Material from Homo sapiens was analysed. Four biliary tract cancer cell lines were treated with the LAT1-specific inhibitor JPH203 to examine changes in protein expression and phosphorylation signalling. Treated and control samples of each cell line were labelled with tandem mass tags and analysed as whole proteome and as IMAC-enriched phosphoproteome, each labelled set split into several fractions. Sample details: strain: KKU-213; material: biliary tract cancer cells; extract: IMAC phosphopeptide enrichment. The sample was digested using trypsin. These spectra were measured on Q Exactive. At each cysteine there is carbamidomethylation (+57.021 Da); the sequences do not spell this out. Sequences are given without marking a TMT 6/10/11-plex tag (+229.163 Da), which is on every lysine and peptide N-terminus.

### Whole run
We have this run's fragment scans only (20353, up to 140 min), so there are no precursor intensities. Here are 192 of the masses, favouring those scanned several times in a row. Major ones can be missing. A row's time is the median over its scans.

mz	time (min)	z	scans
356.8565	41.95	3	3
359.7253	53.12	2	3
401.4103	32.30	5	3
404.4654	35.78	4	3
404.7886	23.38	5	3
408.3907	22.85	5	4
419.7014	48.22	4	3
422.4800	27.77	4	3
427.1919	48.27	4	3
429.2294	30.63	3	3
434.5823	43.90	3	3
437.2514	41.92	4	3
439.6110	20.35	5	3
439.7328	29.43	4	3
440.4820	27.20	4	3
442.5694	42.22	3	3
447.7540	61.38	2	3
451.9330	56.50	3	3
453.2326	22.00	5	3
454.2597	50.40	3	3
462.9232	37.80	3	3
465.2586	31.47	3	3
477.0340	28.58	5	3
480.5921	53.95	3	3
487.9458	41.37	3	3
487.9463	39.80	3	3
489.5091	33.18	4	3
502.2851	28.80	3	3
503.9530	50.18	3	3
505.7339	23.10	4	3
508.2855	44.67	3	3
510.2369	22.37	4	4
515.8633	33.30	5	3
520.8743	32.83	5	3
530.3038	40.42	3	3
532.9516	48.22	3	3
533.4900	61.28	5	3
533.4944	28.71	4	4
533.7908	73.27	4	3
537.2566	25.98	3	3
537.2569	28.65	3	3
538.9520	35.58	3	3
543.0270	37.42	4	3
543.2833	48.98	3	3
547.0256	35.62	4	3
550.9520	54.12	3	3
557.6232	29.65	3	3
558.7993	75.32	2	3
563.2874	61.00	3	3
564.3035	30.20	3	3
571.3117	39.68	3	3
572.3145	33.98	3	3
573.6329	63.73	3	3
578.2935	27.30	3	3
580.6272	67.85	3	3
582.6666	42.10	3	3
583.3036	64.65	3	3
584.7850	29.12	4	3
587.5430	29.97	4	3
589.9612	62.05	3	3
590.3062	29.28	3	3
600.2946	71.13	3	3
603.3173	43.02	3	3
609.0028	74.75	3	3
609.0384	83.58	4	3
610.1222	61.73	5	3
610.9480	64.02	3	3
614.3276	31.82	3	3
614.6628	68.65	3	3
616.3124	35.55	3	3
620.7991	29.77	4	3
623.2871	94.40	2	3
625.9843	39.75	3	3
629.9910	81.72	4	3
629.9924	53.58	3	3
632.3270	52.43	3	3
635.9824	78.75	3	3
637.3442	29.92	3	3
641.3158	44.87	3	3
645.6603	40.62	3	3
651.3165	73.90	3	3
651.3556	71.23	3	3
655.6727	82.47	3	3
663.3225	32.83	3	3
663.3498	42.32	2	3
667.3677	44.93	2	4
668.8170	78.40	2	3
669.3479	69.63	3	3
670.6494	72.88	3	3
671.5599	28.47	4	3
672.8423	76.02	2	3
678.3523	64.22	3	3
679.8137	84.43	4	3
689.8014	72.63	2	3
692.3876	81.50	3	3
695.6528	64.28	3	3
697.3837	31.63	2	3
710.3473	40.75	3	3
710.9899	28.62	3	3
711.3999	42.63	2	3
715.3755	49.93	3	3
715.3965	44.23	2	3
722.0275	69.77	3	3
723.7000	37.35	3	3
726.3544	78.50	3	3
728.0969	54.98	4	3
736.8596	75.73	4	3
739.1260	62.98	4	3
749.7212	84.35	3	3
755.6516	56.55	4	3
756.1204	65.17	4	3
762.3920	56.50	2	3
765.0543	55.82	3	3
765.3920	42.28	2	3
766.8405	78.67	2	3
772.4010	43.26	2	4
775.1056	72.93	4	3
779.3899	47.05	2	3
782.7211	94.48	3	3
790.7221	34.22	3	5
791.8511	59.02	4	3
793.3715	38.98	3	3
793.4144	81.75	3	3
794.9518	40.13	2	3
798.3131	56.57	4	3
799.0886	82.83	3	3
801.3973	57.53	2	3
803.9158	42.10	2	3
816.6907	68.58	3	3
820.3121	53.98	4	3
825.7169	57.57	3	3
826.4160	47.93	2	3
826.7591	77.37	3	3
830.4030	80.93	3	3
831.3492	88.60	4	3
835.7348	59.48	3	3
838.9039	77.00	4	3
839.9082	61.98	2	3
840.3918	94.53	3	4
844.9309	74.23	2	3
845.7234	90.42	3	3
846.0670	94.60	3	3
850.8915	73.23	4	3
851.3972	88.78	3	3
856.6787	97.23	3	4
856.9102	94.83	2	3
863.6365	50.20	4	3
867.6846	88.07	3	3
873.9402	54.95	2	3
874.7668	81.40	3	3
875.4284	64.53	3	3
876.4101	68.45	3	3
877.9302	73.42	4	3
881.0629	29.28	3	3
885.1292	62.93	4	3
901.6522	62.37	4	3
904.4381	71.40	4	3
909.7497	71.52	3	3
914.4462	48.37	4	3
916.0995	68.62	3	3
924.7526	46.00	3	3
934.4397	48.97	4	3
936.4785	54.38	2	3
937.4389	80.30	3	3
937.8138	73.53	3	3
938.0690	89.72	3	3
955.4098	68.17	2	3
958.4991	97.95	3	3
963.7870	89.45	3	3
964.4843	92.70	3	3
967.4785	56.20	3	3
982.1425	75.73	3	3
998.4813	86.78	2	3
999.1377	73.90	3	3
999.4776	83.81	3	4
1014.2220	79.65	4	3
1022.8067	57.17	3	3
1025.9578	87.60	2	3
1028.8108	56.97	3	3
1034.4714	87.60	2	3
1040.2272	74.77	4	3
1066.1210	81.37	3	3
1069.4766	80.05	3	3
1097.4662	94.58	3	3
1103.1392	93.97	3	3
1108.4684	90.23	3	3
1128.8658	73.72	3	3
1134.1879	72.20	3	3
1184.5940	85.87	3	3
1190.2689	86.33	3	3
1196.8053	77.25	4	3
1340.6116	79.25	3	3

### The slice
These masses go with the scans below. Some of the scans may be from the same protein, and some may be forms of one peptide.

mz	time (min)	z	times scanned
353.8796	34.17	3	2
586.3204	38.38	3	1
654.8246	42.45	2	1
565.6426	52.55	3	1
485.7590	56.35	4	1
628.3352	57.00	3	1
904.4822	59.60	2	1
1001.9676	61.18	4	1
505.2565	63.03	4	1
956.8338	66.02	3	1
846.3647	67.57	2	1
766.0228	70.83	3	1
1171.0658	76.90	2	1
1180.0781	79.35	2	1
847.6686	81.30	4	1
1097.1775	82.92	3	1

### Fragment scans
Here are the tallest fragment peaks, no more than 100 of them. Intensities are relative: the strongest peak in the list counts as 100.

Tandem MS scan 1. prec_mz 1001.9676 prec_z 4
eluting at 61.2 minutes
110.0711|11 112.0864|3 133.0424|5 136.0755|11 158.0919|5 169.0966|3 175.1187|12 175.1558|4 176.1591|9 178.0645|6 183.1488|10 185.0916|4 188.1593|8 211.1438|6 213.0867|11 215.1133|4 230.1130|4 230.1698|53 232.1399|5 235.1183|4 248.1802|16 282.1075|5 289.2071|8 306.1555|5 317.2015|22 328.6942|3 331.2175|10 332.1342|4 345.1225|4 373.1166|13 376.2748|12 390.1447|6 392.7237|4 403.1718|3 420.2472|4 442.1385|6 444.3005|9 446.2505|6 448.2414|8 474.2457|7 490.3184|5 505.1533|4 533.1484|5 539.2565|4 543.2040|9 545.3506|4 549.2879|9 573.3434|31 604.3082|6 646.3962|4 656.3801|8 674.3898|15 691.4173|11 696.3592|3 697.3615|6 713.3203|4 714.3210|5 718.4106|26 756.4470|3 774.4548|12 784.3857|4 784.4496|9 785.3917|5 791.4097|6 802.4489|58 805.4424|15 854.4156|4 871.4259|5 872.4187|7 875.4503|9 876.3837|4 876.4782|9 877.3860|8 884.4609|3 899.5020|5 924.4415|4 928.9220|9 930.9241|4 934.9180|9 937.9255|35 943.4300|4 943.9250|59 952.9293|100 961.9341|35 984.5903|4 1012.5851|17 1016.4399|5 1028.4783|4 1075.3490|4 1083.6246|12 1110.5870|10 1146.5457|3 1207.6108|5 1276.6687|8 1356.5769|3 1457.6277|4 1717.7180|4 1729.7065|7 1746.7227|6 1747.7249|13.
Assignments: {"y(1) +K": 376.27, "y(2) +N": 490.32, "y(4) +PM": 718.41, "y(5) +S": 805.44, "y(6) +A": 876.48, "y(8) +PH": 1110.59, "y(15)^2": 924.44, "b(1) +T": 331.22, "b(2) +L": 444.30, "b(3) +E": 573.34, "b(4) +T": 674.39, "b(5) +Q": 802.45, "b(6) +P": 899.50, "b(7) +L": 1012.59, "b(8) +A": 1083.62, "y(10)-98": 1276.67, "y(13)-98^2": 791.41, "y(15)-98^2": 875.45, "y(20)-98^2": 1146.55, "b(4)-18": 656.38, "a(3)": 545.35, "a(4)": 646.40, "a(5)": 774.45, "a(7)": 984.59, "int(PAH)": 306.16, "int(CPS)": 345.12, "int(PDC)": 373.12, "int(PAPAH)": 474.25, "int(CCPS)": 505.15, "int(PDCC)": 533.15, "int(PSDQD)": 543.20, "H immonium": 110.07, "C(cam) immonium": 133.04, "whole tag": 230.17}
Proposed peptide: TLETQPLAPDCCPSDQDPAPAHPS(ph)PHASPMNK
Confidence: almost certain, 99%
Protein: Telomerase Cajal body protein 1 (WRAP53, Q9BUR4)

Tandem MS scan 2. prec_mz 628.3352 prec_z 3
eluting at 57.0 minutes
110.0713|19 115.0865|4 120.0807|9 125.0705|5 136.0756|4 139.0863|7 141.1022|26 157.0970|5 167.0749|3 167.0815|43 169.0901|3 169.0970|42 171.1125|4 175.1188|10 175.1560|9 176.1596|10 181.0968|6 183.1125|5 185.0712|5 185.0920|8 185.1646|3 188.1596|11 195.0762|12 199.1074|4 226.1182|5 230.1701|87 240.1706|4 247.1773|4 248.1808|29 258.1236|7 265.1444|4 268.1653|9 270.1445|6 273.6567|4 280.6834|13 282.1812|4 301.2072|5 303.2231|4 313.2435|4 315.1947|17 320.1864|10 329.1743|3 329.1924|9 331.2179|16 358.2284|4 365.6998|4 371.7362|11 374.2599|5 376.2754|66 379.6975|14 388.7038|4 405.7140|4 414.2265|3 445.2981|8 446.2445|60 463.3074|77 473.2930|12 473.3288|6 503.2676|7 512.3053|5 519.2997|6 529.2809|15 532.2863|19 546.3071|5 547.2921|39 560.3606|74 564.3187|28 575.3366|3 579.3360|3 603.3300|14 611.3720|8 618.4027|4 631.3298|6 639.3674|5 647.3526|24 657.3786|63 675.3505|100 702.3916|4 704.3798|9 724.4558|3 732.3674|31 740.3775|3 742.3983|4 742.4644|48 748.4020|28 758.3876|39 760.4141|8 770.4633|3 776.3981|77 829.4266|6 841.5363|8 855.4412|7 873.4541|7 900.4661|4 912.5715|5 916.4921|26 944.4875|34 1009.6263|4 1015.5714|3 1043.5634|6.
Assignments: {"y(1) +K": 376.28, "y(2) +S": 463.31, "y(3) +P": 560.36, "y(3)^2": 280.68, "b(1) +T": 331.22, "b(2) +D": 446.24, "b(3) +T": 547.29, "b(4) +Q": 675.35, "b(5) +T": 776.40, "b(6) +P": 873.45, "b(7) +A": 944.49, "b(8) +V": 1043.56, "y(2)-18": 445.30, "y(4)-98^2": 315.19, "y(5)-98": 742.46, "y(5)-98^2": 371.74, "y(6)-98": 841.54, "y(7)-98": 912.57, "y(8)-98": 1009.63, "b(3)-18": 529.28, "b(5)-18": 758.39, "b(6)-18": 855.44, "a(1)": 303.22, "a(3)": 519.30, "a(4)": 647.35, "a(5)": 748.40, "a(7)": 916.49, "int(PA-28)": 141.10, "int(PS-28)": 157.10, "int(PS-18)": 167.08, "int(PA)": 169.10, "int(AV)": 171.11, "int(TP-18)": 181.10, "int(PS)": 185.09, "int(TP)": 199.11, "int(PAV)": 268.17, "int(TPA)": 270.14, "whole tag": 230.17}
Proposed peptide: TDTQTPAVLS(ph)PSK
Confidence: almost certain, 99%
Protein: 28S rRNA (cytosine(4447)-C(5))-methyltransferase (NOP2, P46087)

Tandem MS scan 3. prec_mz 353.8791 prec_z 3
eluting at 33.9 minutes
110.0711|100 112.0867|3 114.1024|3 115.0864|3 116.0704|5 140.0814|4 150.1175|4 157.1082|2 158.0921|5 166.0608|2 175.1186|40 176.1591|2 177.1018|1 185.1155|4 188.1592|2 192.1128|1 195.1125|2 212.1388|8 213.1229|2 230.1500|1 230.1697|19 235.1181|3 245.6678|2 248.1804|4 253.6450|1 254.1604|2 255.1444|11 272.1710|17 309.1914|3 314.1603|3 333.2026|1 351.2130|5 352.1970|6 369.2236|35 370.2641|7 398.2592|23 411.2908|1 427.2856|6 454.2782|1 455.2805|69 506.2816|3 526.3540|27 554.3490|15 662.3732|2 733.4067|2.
Assignments: {"y(1) +R": 175.12, "y(2) +P": 272.17, "y(3) +P": 369.22, "y(3)^2": 185.12, "y(4) +H": 506.28, "y(4)^2": 253.65, "y(6) +GV": 662.37, "y(7) +A": 733.41, "b(2) +PA": 398.26, "b(3) +G": 455.28, "b(4) +V": 554.35, "y(1)-18": 157.11, "y(1)-17": 158.09, "y(2)-18": 254.16, "y(2)-17": 255.14, "y(3)-18": 351.21, "y(3)-17": 352.20, "a(2)": 370.26, "a(3)": 427.29, "a(4)": 526.35, "int(PP)": 195.11, "int(HP)": 235.12, "H immonium": 110.07, "R-17 immonium": 112.09, "whole tag": 230.17}
Proposed peptide: PAGVHPPR
Confidence: almost certain, 99%
Protein: RNA cytosine C(5)-methyltransferase NSUN2 (NSUN2, Q08J23)

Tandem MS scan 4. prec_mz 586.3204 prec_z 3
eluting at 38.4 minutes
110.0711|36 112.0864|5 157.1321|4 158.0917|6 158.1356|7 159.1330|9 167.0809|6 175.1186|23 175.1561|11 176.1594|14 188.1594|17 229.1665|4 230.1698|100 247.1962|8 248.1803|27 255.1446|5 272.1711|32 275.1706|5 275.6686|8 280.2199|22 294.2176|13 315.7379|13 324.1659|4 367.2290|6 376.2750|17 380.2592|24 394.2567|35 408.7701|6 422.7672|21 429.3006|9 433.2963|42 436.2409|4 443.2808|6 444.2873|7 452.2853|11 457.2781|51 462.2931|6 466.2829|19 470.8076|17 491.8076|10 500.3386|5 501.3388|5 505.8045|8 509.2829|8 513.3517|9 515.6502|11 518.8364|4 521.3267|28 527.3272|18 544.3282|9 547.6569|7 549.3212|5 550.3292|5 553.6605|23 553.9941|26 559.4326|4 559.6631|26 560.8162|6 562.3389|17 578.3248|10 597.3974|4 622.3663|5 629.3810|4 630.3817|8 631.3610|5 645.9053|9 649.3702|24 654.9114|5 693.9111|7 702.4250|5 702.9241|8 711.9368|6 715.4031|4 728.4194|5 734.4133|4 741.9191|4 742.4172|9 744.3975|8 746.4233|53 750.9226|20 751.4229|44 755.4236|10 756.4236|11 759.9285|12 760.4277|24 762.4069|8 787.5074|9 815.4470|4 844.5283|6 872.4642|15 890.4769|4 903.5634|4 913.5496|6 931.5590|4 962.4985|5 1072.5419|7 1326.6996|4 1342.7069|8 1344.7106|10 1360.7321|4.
Assignments: {"y(1) +K": 376.28, "y(2) +G": 433.30, "y(3) +E": 562.34, "y(4) +S": 649.37, "y(5) +P": 746.42, "b(1)^2 +K": 294.22, "b(3) +AE": 787.51, "b(3)^2": 394.26, "b(4) +G": 844.53, "b(4)^2": 422.77, "y(3)-18": 544.33, "y(4)-18": 631.36, "y(5)-18": 728.42, "y(6)-98": 815.45, "y(7)-98": 872.46, "y(9)-98": 1072.54, "b(5)-98": 913.55, "b(5)-98^2": 457.28, "b(6)-98^2": 505.80, "b(7)-98^2": 549.32, "a(1)": 559.43, "prec-98^3": 553.66, "whole tag": 230.17, "prec-98^3 M+1": 553.99}
Proposed peptide: KAEGS(ph)PSEGK
Confidence: almost certain, 99%
Protein: Ribosome-binding protein 1 (RRBP1, Q9P2E9)

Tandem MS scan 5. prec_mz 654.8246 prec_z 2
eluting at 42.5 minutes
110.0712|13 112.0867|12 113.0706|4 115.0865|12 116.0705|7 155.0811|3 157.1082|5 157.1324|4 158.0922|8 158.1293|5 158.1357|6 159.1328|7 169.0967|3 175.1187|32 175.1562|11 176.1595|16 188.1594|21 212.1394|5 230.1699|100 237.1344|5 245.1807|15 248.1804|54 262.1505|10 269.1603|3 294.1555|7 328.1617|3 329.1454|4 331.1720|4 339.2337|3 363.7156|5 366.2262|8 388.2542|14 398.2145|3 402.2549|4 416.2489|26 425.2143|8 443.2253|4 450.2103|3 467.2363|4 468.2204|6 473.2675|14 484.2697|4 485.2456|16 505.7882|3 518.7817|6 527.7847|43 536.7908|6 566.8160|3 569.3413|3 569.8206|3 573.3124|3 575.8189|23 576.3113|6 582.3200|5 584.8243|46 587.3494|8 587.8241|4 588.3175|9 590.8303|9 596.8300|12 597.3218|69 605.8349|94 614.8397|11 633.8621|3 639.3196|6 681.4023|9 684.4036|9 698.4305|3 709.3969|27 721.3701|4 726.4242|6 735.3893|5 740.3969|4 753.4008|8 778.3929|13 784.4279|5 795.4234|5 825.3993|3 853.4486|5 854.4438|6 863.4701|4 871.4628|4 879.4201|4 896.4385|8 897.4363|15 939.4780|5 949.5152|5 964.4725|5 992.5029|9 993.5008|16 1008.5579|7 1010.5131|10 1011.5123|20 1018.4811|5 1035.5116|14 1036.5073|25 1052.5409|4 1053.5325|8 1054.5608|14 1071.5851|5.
Assignments: {"y(1) +R": 175.12, "y(2) +S": 262.15, "b(1) +W": 416.25, "b(2) +G": 473.27, "b(4) +PR": 726.42, "b(4)^2": 363.72, "y(1)-18": 157.11, "y(1)-17": 158.09, "y(3)-98": 331.17, "y(5)-98": 485.25, "y(8)-98": 795.42, "y(8)-98^2": 398.21, "b(4)-17": 709.40, "b(6)-17": 863.47, "b(7)-98": 949.52, "b(8)-98^2": 518.78, "a(1)": 388.25, "a(4)": 698.43, "prec-98^2": 605.83, "R-17 immonium": 112.09, "whole tag": 230.17}
Proposed peptide: WGPRPGS(ph)SR
Confidence: more likely than not, 65%
Competing matches: WGPRPGSS(ph)R, less likely, 30%
Localization is not certain.
Protein: Protein PRRC2A (PRRC2A, P48634)

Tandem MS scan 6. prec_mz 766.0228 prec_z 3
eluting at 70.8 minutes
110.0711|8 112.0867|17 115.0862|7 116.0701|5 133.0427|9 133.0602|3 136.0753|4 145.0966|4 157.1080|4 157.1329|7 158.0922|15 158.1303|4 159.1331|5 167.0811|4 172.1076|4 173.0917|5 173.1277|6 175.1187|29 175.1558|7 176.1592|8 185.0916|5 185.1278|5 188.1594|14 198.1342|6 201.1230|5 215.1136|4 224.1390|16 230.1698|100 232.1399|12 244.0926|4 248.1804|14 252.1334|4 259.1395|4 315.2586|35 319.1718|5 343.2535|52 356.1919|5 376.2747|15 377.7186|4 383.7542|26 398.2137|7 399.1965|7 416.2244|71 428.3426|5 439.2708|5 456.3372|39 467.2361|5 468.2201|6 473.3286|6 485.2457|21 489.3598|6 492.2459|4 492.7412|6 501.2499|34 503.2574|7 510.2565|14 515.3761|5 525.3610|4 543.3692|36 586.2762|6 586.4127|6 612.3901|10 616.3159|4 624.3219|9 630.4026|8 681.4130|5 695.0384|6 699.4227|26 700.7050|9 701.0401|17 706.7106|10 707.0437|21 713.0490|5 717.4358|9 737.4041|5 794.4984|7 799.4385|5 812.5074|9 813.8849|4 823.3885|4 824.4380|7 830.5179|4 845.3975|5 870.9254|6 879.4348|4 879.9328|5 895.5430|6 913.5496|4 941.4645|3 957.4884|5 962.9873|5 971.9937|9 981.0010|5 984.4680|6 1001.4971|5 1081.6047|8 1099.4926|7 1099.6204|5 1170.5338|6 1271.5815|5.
Assignments: {"y(1) +R": 175.12, "y(2) +G": 232.14, "y(3) +S": 319.17, "y(4) +P": 416.22, "b(1) +L": 343.25, "b(2) +L": 456.34, "b(3) +S": 543.37, "b(4) +S": 630.40, "b(5) +S": 717.44, "b(6) +L": 830.52, "y(1)-18": 157.11, "y(1)-17": 158.09, "y(2)-17": 215.11, "y(4)-18": 398.21, "y(4)-17": 399.20, "y(5)-98": 485.25, "y(7)-98^2": 377.72, "y(9)-98": 1001.50, "y(9)-98^2": 501.25, "b(3)-18": 525.36, "b(4)-18": 612.39, "b(5)-18": 699.42, "b(6)-18": 812.51, "b(7)-98": 913.55, "b(9)-98": 1099.62, "a(1)": 315.26, "a(2)": 428.34, "a(3)": 515.38, "int(PS-18)": 167.08, "int(LS-28)": 173.13, "int(PS)": 185.09, "int(LS)": 201.12, "R-17 immonium": 112.09, "C(cam) immonium": 133.04, "whole tag": 230.17}
Proposed peptide: LLSSSLT(ph)ADCSLRS(ph)PSGR
Confidence: highly likely, 90%
Competing matches: LLSSSLT(ph)ADCS(ph)LRSPSGR, less likely, 5%
Localization is not certain.
Protein: N-alpha-acetyltransferase 30 (NAA30, Q147X3)

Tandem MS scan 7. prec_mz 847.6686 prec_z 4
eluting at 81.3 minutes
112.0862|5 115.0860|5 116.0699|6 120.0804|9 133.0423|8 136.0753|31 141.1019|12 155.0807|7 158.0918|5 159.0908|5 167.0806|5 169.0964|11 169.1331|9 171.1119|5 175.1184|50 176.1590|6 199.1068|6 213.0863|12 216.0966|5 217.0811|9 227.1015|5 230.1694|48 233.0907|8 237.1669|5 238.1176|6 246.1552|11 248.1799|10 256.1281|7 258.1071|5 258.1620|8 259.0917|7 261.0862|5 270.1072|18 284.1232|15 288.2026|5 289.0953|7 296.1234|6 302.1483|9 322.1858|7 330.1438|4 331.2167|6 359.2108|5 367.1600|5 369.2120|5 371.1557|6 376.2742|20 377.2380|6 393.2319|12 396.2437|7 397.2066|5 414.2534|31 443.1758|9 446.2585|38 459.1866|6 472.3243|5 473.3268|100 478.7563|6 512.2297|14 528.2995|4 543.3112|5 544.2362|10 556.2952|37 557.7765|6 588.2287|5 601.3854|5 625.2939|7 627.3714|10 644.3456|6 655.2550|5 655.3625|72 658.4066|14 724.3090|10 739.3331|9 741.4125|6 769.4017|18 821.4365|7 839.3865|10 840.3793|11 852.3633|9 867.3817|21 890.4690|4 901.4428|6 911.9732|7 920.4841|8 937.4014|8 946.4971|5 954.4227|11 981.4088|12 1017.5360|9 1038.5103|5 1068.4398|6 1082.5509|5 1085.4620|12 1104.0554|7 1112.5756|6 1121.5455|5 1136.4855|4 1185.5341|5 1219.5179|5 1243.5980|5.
Assignments: none made
Proposed peptide: unassigned

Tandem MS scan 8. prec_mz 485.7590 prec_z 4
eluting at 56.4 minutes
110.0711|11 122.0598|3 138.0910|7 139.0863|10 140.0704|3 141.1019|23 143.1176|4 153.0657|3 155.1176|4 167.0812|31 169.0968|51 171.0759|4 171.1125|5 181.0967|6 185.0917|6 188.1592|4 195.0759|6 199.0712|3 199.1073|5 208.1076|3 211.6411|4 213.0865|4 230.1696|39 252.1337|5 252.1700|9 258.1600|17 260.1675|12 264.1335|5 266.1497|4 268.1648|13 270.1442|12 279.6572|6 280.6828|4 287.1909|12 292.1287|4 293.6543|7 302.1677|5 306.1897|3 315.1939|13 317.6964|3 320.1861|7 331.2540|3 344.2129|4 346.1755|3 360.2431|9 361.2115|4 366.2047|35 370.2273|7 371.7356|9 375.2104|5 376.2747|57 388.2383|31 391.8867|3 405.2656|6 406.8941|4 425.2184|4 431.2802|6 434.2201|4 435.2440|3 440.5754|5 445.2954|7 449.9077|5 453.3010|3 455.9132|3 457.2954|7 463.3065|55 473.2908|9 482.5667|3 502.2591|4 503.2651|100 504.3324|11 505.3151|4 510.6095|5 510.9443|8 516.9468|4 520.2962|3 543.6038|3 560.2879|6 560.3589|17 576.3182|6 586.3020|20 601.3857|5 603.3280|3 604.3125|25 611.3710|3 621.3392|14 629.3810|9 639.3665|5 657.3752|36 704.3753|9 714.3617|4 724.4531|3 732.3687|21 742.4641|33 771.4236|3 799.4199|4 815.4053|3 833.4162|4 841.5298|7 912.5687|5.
Relative to scan 2, the neutral mass is about 57.02 Da heavier. Recurring here: that scan's y(1), y(2), y(3) and y(3)^2. Shifted by that mass: scan 2's b(1) to 388.24 (b(2) here), b(2) to 503.27 (b(3) here), b(3) to 604.31 (b(4) here), b(4) to 732.37 (b(5) here), b(5) to 833.42 (b(6) here).
Assignments: {"y(1) +K": 376.27, "y(2) +S": 463.31, "y(3) +P": 560.36, "y(3)^2": 280.68, "b(1) +G": 287.19, "b(2) +T": 388.24, "b(3) +D": 503.27, "b(4) +T": 604.31, "b(5) +Q": 732.37, "b(6) +T": 833.42, "y(2)-18": 445.30, "y(4)-98": 629.38, "y(4)-98^2": 315.19, "y(5)-98": 742.46, "y(5)-98^2": 371.74, "y(6)-98": 841.53, "y(7)-98": 912.57, "y(8)-98^2": 505.32, "b(2)-18": 370.23, "b(4)-18": 586.30, "b(5)-18": 714.36, "b(6)-18": 815.41, "a(2)": 360.24, "a(4)": 576.32, "a(5)": 704.38, "int(PA-28)": 141.10, "int(AV-28)": 143.12, "int(PS-18)": 167.08, "int(PA)": 169.10, "int(AV)": 171.11, "int(TP-18)": 181.10, "int(PS)": 185.09, "int(TP)": 199.11, "int(TPA-18)": 252.13, "int(PAV)": 268.16, "int(TPA)": 270.14, "whole tag": 230.17}
Proposed peptide: GTDTQTPAVLS(ph)PSK
Confidence: almost certain, 99%
Protein: 28S rRNA (cytosine(4447)-C(5))-methyltransferase (NOP2, P46087)

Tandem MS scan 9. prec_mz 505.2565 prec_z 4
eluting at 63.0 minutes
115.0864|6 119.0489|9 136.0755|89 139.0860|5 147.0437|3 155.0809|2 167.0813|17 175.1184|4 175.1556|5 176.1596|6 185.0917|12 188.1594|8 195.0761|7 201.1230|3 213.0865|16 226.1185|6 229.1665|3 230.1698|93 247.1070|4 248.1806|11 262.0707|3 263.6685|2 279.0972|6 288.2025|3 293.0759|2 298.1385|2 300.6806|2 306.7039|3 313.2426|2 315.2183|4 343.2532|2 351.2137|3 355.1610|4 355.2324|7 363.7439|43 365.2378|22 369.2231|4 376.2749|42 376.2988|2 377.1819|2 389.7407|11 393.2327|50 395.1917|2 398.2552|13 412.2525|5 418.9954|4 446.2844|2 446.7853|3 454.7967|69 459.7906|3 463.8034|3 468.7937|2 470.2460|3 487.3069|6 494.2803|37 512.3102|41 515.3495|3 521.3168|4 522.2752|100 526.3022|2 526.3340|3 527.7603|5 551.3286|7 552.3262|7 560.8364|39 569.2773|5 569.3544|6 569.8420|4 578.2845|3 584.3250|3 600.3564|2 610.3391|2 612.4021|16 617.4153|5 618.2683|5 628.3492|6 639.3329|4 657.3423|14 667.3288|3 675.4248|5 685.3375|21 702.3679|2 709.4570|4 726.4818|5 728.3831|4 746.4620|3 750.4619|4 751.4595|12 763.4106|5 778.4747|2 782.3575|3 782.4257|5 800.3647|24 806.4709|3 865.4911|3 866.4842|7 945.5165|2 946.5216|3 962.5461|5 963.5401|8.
Assignments: {"y(1) +K": 376.27, "y(3)^2 +PR": 315.22, "y(4) +P": 726.48, "y(4)^2": 363.74, "b(1) +Y": 393.23, "b(2) +E": 522.28, "b(3) +Y": 685.34, "b(4) +D": 800.36, "y(2)-17": 515.35, "y(3)-17": 612.40, "y(3)-17^2": 306.70, "y(4)-17": 709.46, "y(4)-17^2": 355.23, "y(5)-98^2": 398.26, "y(6)-98^2": 454.80, "y(7)-98^2": 512.31, "y(8)-98^2": 560.84, "b(4)-18": 782.36, "a(1)": 365.24, "a(2)": 494.28, "a(3)": 657.34, "int(DP-28)": 185.09, "int(DP)": 213.09, "int(YD)": 279.10, "int(PPR)": 351.21, "Y immonium": 136.08, "whole tag": 230.17}
Proposed peptide: YEYDPDIS(ph)PPRK
Confidence: almost certain, 99%
Protein: BUD13 homolog (BUD13, Q9BRD0)

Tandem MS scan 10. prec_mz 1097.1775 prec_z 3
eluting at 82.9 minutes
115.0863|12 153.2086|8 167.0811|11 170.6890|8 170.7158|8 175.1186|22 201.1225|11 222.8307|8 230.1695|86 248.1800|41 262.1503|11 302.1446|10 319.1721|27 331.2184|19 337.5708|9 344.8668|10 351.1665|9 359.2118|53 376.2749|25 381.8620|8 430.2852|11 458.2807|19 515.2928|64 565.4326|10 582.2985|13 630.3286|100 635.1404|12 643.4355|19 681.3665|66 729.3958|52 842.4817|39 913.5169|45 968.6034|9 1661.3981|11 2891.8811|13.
Assignments: {"y(1) +R": 175.12, "y(2) +S": 262.15, "y(3) +G": 319.17, "b(1) +E": 359.21, "b(2) +V": 458.28, "b(4) +GD": 630.33, "b(5) +V": 729.40, "b(6) +I": 842.48, "b(7) +A": 913.52, "y(3)-17": 302.14, "y(7)-98": 681.37, "a(1)": 331.22, "a(2)": 430.29, "whole tag": 230.17}
Proposed peptide: EVGDVIALS(ph)DITSSGAADRSQEPS(ph)PVGSR
Confidence: about even, 50%
Competing matches: EVGDVIALSDITSSGAADRS(ph)QEPS(ph)PVGSR, less likely, 10%; EVGDVIALSDITS(ph)SGAADRSQEPS(ph)PVGSR, less likely, 10%; EVGDVIALSDITSS(ph)GAADRSQEPS(ph)PVGSR, less likely, 10%
Localization is not certain.
Protein: Protein Aster-A (GRAMD1A, Q96CP6), if the peptide is right

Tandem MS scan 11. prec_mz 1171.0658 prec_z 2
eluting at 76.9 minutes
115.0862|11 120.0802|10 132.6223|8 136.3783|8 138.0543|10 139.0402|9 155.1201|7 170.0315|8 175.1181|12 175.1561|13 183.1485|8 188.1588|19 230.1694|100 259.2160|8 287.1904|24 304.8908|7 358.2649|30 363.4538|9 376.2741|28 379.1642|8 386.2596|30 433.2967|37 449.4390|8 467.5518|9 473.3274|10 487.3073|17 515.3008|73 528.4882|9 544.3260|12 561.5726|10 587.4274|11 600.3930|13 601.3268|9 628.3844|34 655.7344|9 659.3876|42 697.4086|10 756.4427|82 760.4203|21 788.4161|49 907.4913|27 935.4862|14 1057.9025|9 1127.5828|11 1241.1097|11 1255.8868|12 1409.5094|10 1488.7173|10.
Assignments: {"y(1) +K": 376.27, "y(2) +G": 433.30, "y(4) +PE": 659.39, "y(5) +P": 756.44, "b(1) +G": 287.19, "b(2) +V": 386.26, "b(3) +E": 515.30, "b(4) +L": 628.38, "b(5) +C": 788.42, "b(6) +F": 935.49, "y(3)-18": 544.33, "a(2)": 358.26, "a(3)": 487.31, "a(4)": 600.39, "a(5)": 760.42, "a(6)": 907.49, "F immonium": 120.08, "whole tag": 230.17}
Proposed peptide: GVELCFPENET(ph)PPEGK
Confidence: almost certain, 99%
Protein: Serine/threonine-protein kinase ATR (ATR, Q13535)

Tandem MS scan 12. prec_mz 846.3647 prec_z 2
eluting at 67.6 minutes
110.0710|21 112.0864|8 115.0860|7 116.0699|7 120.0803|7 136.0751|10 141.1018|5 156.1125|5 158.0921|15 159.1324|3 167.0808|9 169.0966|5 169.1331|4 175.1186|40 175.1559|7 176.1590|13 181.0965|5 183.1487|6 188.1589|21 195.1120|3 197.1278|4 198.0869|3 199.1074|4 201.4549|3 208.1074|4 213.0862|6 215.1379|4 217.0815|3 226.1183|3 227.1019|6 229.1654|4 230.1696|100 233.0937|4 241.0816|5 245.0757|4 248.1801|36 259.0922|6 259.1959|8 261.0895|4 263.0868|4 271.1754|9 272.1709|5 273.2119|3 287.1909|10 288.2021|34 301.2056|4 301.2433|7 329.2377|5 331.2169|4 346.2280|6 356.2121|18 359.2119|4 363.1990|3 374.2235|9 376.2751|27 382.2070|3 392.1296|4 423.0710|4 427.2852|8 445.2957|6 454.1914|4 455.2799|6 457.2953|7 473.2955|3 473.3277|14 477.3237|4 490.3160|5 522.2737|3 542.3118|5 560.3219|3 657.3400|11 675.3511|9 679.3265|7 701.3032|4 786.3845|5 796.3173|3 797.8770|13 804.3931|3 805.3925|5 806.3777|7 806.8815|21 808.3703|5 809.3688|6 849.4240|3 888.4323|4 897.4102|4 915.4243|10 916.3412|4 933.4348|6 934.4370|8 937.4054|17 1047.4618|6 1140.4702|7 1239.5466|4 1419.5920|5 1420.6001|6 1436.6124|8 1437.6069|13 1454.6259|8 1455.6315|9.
Assignments: {"y(1) +R": 175.12, "y(2) +L": 288.20, "y(5) +MME": 679.33, "y(6) +E": 808.37, "y(7) +E": 937.41, "b(1) +G": 287.19, "b(2) +S": 374.22, "b(3) +V": 473.30, "y(1)-17": 158.09, "y(2)-17": 271.18, "b(2)-18": 356.21, "b(3)-18": 455.28, "b(4)-98": 542.31, "b(5)-98": 657.34, "b(6)-98": 786.38, "b(7)-98": 915.42, "a(1)": 259.20, "a(2)": 346.23, "a(3)": 445.30, "int(EMM)": 392.13, "R-17 immonium": 112.09, "whole tag": 230.17}
Proposed peptide: GSVS(ph)DEEMMELR
Confidence: more likely than not, 70%
Competing matches: GS(ph)VSDEEMMELR, less likely, 30%
Localization is not certain.
Protein: Plastin-2 (LCP1, P13796)

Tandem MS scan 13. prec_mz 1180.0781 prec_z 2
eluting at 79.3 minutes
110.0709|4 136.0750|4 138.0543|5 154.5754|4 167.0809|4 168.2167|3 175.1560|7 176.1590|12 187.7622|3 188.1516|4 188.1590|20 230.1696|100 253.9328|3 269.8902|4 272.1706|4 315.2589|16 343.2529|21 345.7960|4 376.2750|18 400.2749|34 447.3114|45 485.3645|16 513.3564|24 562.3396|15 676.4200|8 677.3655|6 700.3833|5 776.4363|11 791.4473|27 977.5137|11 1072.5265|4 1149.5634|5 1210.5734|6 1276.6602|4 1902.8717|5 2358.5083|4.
Assignments: {"y(1) +K": 376.28, "y(2) +A": 447.31, "y(3) +D": 562.34, "y(4) +D": 677.37, "y(5) +V": 776.44, "y(9)": 1210.57, "b(1) +L": 343.25, "b(2) +G": 400.27, "b(3) +I": 513.36, "b(4) +Y": 676.42, "b(5) +D": 791.45, "b(7) +AD": 977.51, "b(9) +GD": 1149.56, "a(1)": 315.26, "a(3)": 485.36, "Y immonium": 136.08, "whole tag": 230.17}
Proposed peptide: LGIYDADGDGDFDVDDAK
Confidence: highly likely, 90%
Protein: Aspartyl/asparaginyl beta-hydroxylase (ASPH, Q12797)

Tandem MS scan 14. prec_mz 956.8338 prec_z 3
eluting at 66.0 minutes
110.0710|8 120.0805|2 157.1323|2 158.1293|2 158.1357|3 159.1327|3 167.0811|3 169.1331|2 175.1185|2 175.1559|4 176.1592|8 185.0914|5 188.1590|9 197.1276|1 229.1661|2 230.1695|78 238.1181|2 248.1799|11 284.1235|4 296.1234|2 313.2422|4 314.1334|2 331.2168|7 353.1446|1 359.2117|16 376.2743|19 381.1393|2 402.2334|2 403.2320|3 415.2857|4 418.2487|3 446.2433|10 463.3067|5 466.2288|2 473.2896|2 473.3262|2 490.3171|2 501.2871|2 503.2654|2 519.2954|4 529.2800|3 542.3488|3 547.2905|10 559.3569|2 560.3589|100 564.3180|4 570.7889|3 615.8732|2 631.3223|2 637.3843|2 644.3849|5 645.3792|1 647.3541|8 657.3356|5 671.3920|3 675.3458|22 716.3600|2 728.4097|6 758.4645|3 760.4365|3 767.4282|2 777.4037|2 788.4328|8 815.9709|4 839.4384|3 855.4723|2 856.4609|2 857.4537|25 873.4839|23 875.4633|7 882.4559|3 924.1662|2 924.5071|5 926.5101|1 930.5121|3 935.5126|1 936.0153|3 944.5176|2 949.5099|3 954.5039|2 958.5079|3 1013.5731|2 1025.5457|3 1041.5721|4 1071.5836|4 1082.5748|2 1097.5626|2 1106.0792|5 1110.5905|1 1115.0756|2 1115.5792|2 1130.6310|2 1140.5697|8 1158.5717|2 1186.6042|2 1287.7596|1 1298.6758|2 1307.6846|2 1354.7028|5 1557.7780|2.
Assignments: {"y(1) +K": 376.27, "y(2) +S": 463.31, "y(3) +P": 560.36, "y(6) +PTD": 873.48, "y(7)^2 +K": 615.87, "y(8) +G": 1287.76, "y(8)^2": 644.38, "y(11)^2 +LTE": 815.97, "b(1) +E": 359.21, "b(2) +S": 446.24, "b(3) +T": 547.29, "b(4) +Q": 675.35, "b(5) +L": 788.43, "y(3)-18": 542.35, "y(6)-18": 855.47, "y(6)-17": 856.46, "b(3)-18": 529.28, "b(4)-18": 657.34, "b(6)-98": 857.45, "b(7)-98": 954.50, "b(8)-98": 1025.55, "b(9)-98": 1140.57, "b(11)-98": 1354.70, "b(14)-98^2": 949.51, "b(17)-98^2": 1106.08, "a(1)": 331.22, "a(2)": 418.25, "a(3)": 519.30, "a(4)": 647.35, "a(5)": 760.44, "prec-98^3": 924.17, "int(PS-18)": 167.08, "int(PS)": 185.09, "int(PAD)": 284.12, "int(PTD-18)": 296.12, "int(PTD)": 314.13, "int(GK)": 415.29, "int(TEGK)": 645.38, "int(KPTD)": 671.39, "whole tag": 230.17, "prec-98^3 M+1": 924.51}
Proposed peptide: ESTQLS(ph)PADLTEGKPTDPSK
Confidence: highly likely, 90%
Competing matches: ESTQLSPADLT(ph)EGKPTDPSK, less likely, 5%
Localization is not certain.
Protein: RNA cytosine C(5)-methyltransferase NSUN2 (NSUN2, Q08J23)

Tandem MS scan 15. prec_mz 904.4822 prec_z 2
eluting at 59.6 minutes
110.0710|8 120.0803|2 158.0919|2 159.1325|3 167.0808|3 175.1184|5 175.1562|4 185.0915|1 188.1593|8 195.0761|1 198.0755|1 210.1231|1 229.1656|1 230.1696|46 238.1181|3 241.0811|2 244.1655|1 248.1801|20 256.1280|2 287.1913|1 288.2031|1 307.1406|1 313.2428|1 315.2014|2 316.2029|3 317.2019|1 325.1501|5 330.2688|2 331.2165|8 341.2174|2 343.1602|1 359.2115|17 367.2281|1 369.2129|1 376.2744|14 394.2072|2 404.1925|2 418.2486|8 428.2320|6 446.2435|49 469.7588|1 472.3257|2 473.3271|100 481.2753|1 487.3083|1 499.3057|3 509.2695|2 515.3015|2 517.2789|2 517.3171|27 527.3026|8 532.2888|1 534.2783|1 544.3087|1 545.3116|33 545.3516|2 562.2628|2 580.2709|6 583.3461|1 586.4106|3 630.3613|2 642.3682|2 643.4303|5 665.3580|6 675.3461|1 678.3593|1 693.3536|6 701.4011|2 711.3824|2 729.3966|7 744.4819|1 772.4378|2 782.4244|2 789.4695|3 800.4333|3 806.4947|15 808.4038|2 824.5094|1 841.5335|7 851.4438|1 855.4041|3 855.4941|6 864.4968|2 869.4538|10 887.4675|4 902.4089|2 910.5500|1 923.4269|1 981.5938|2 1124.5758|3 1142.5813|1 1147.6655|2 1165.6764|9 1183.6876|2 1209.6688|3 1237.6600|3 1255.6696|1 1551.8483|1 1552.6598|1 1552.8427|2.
Assignments: {"y(1) +K": 376.27, "y(2) +P": 473.33, "y(3) +I": 586.41, "y(4) +G": 643.43, "y(5) +T": 744.48, "y(6) +P": 841.53, "b(1) +E": 359.21, "b(2) +S": 446.24, "b(3) +V": 545.31, "b(4) +P": 642.37, "b(5) +S": 729.40, "b(6) +A": 800.43, "y(6)-17": 824.51, "y(7)-98": 910.55, "y(8)-98": 981.59, "y(10)-98": 1165.68, "y(10)-98^2": 583.35, "b(2)-18": 428.23, "b(3)-18": 527.30, "b(5)-18": 711.38, "b(6)-18": 782.42, "b(7)-98": 869.45, "b(10)-98": 1124.58, "b(11)-98": 1237.66, "a(1)": 331.22, "a(2)": 418.25, "a(3)": 517.32, "a(5)": 701.40, "a(6)": 772.44, "prec-98^2": 855.49, "int(PS-18)": 167.08, "int(PS)": 185.09, "int(PSA-18)": 238.12, "int(PSA)": 256.13, "int(PTGI)": 369.21, "whole tag": 230.17}
Proposed peptide: ESVPSAS(ph)PTGIPK
Confidence: almost certain, 99%
Protein: Intermembrane lipid transfer protein VPS13D (VPS13D, Q5THJ4)

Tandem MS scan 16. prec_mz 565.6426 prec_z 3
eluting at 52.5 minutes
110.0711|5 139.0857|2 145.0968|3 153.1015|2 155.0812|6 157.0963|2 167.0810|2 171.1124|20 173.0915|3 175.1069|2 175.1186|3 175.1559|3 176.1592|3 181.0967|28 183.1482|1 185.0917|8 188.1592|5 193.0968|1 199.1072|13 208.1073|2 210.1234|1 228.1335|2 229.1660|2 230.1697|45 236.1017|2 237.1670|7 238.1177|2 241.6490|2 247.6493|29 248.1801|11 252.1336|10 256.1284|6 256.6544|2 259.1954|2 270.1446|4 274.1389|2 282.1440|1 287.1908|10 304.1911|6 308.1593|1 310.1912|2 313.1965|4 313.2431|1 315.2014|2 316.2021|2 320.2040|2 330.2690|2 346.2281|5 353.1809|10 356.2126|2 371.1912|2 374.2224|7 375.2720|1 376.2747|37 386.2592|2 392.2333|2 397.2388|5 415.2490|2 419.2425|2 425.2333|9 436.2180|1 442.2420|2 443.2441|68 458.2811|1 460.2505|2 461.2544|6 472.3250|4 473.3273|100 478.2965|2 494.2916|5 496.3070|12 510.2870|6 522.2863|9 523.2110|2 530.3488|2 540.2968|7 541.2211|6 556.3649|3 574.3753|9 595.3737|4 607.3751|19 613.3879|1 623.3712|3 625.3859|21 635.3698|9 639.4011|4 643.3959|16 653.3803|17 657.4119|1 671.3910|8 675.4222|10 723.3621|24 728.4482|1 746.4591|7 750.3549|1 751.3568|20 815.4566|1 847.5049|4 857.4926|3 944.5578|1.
Assignments: {"y(1) +K": 376.27, "y(2) +P": 473.33, "y(2)^2": 237.17, "y(3) +T": 574.38, "y(4) +T": 675.42, "y(5) +A": 746.46, "y(6) +T": 847.50, "y(7) +P": 944.56, "b(1) +G": 287.19, "b(2) +S": 374.22, "b(3) +S(ph)": 541.22, "b(5) +PL": 751.36, "y(3)-18": 556.36, "y(4)-18": 657.41, "y(5)-18": 728.45, "y(6)-18^2": 415.25, "b(2)-18": 356.21, "b(3)-98": 443.24, "b(3)-18": 523.21, "b(4)-98": 540.30, "b(5)-98": 653.38, "a(1)": 259.20, "a(2)": 346.23, "a(5)": 723.36, "int(TA-28)": 145.10, "int(TA-18)": 155.08, "int(PT-28)": 171.11, "int(TA)": 173.09, "int(PT-18)": 181.10, "int(PT)": 199.11, "int(PTA-18)": 252.13, "int(TAT-18)": 256.13, "int(PTA)": 270.14, "int(TAT)": 274.14, "int(PTAT)": 371.19, "whole tag": 230.17}
Proposed peptide: GSS(ph)PLPTATTPK
Confidence: almost certain, 98%
Protein: Protein misato homolog 1 (MSTO1, Q9BUK6)

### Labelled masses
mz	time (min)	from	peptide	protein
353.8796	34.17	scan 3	PAGVHPPR	NSUN2
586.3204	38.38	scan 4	KAEGS(ph)PSEGK	RRBP1
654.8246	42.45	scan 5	WGPRPGS(ph)SR (site uncertain)	PRRC2A
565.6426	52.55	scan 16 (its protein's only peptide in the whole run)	GSS(ph)PLPTATTPK	MSTO1 (rests on one peptide)
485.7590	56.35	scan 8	GTDTQTPAVLS(ph)PSK	NOP2
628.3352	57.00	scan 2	TDTQTPAVLS(ph)PSK	NOP2
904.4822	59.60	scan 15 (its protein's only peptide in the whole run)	ESVPSAS(ph)PTGIPK	VPS13D (rests on one peptide)
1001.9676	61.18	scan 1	TLETQPLAPDCCPSDQDPAPAHPS(ph)PHASPMNK	WRAP53
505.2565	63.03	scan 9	YEYDPDIS(ph)PPRK	BUD13
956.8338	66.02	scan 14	ESTQLS(ph)PADLTEGKPTDPSK (site uncertain)	NSUN2
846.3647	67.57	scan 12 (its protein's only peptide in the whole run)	GSVS(ph)DEEMMELR (site uncertain)	LCP1 (rests on one peptide)
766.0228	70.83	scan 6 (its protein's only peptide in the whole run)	LLSSSLT(ph)ADCSLRS(ph)PSGR (site uncertain)	NAA30 (rests on one peptide)
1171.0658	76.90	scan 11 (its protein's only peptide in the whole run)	GVELCFPENET(ph)PPEGK	ATR (rests on one peptide)
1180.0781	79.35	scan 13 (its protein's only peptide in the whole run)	LGIYDADGDGDFDVDDAK	ASPH (rests on one peptide)
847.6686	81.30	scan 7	unassigned	-
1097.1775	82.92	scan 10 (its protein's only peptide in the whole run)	EVGDVIALS(ph)DITSSGAADRSQEPS(ph)PVGSR (only a guess)	GRAMD1A, if the peptide is right (rests on one peptide)

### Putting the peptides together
- Scans 2 and 8: 2 peptides of 28S rRNA (cytosine(4447)-C(5))-methyltransferase (NOP2, P46087). These scans cover residues 722-735 of its 812 residues.
- Scans 3 and 14: 2 peptides of RNA cytosine C(5)-methyltransferase NSUN2 (NSUN2, Q08J23). These scans cover residues 451-470 and 760-767 of its 767 residues.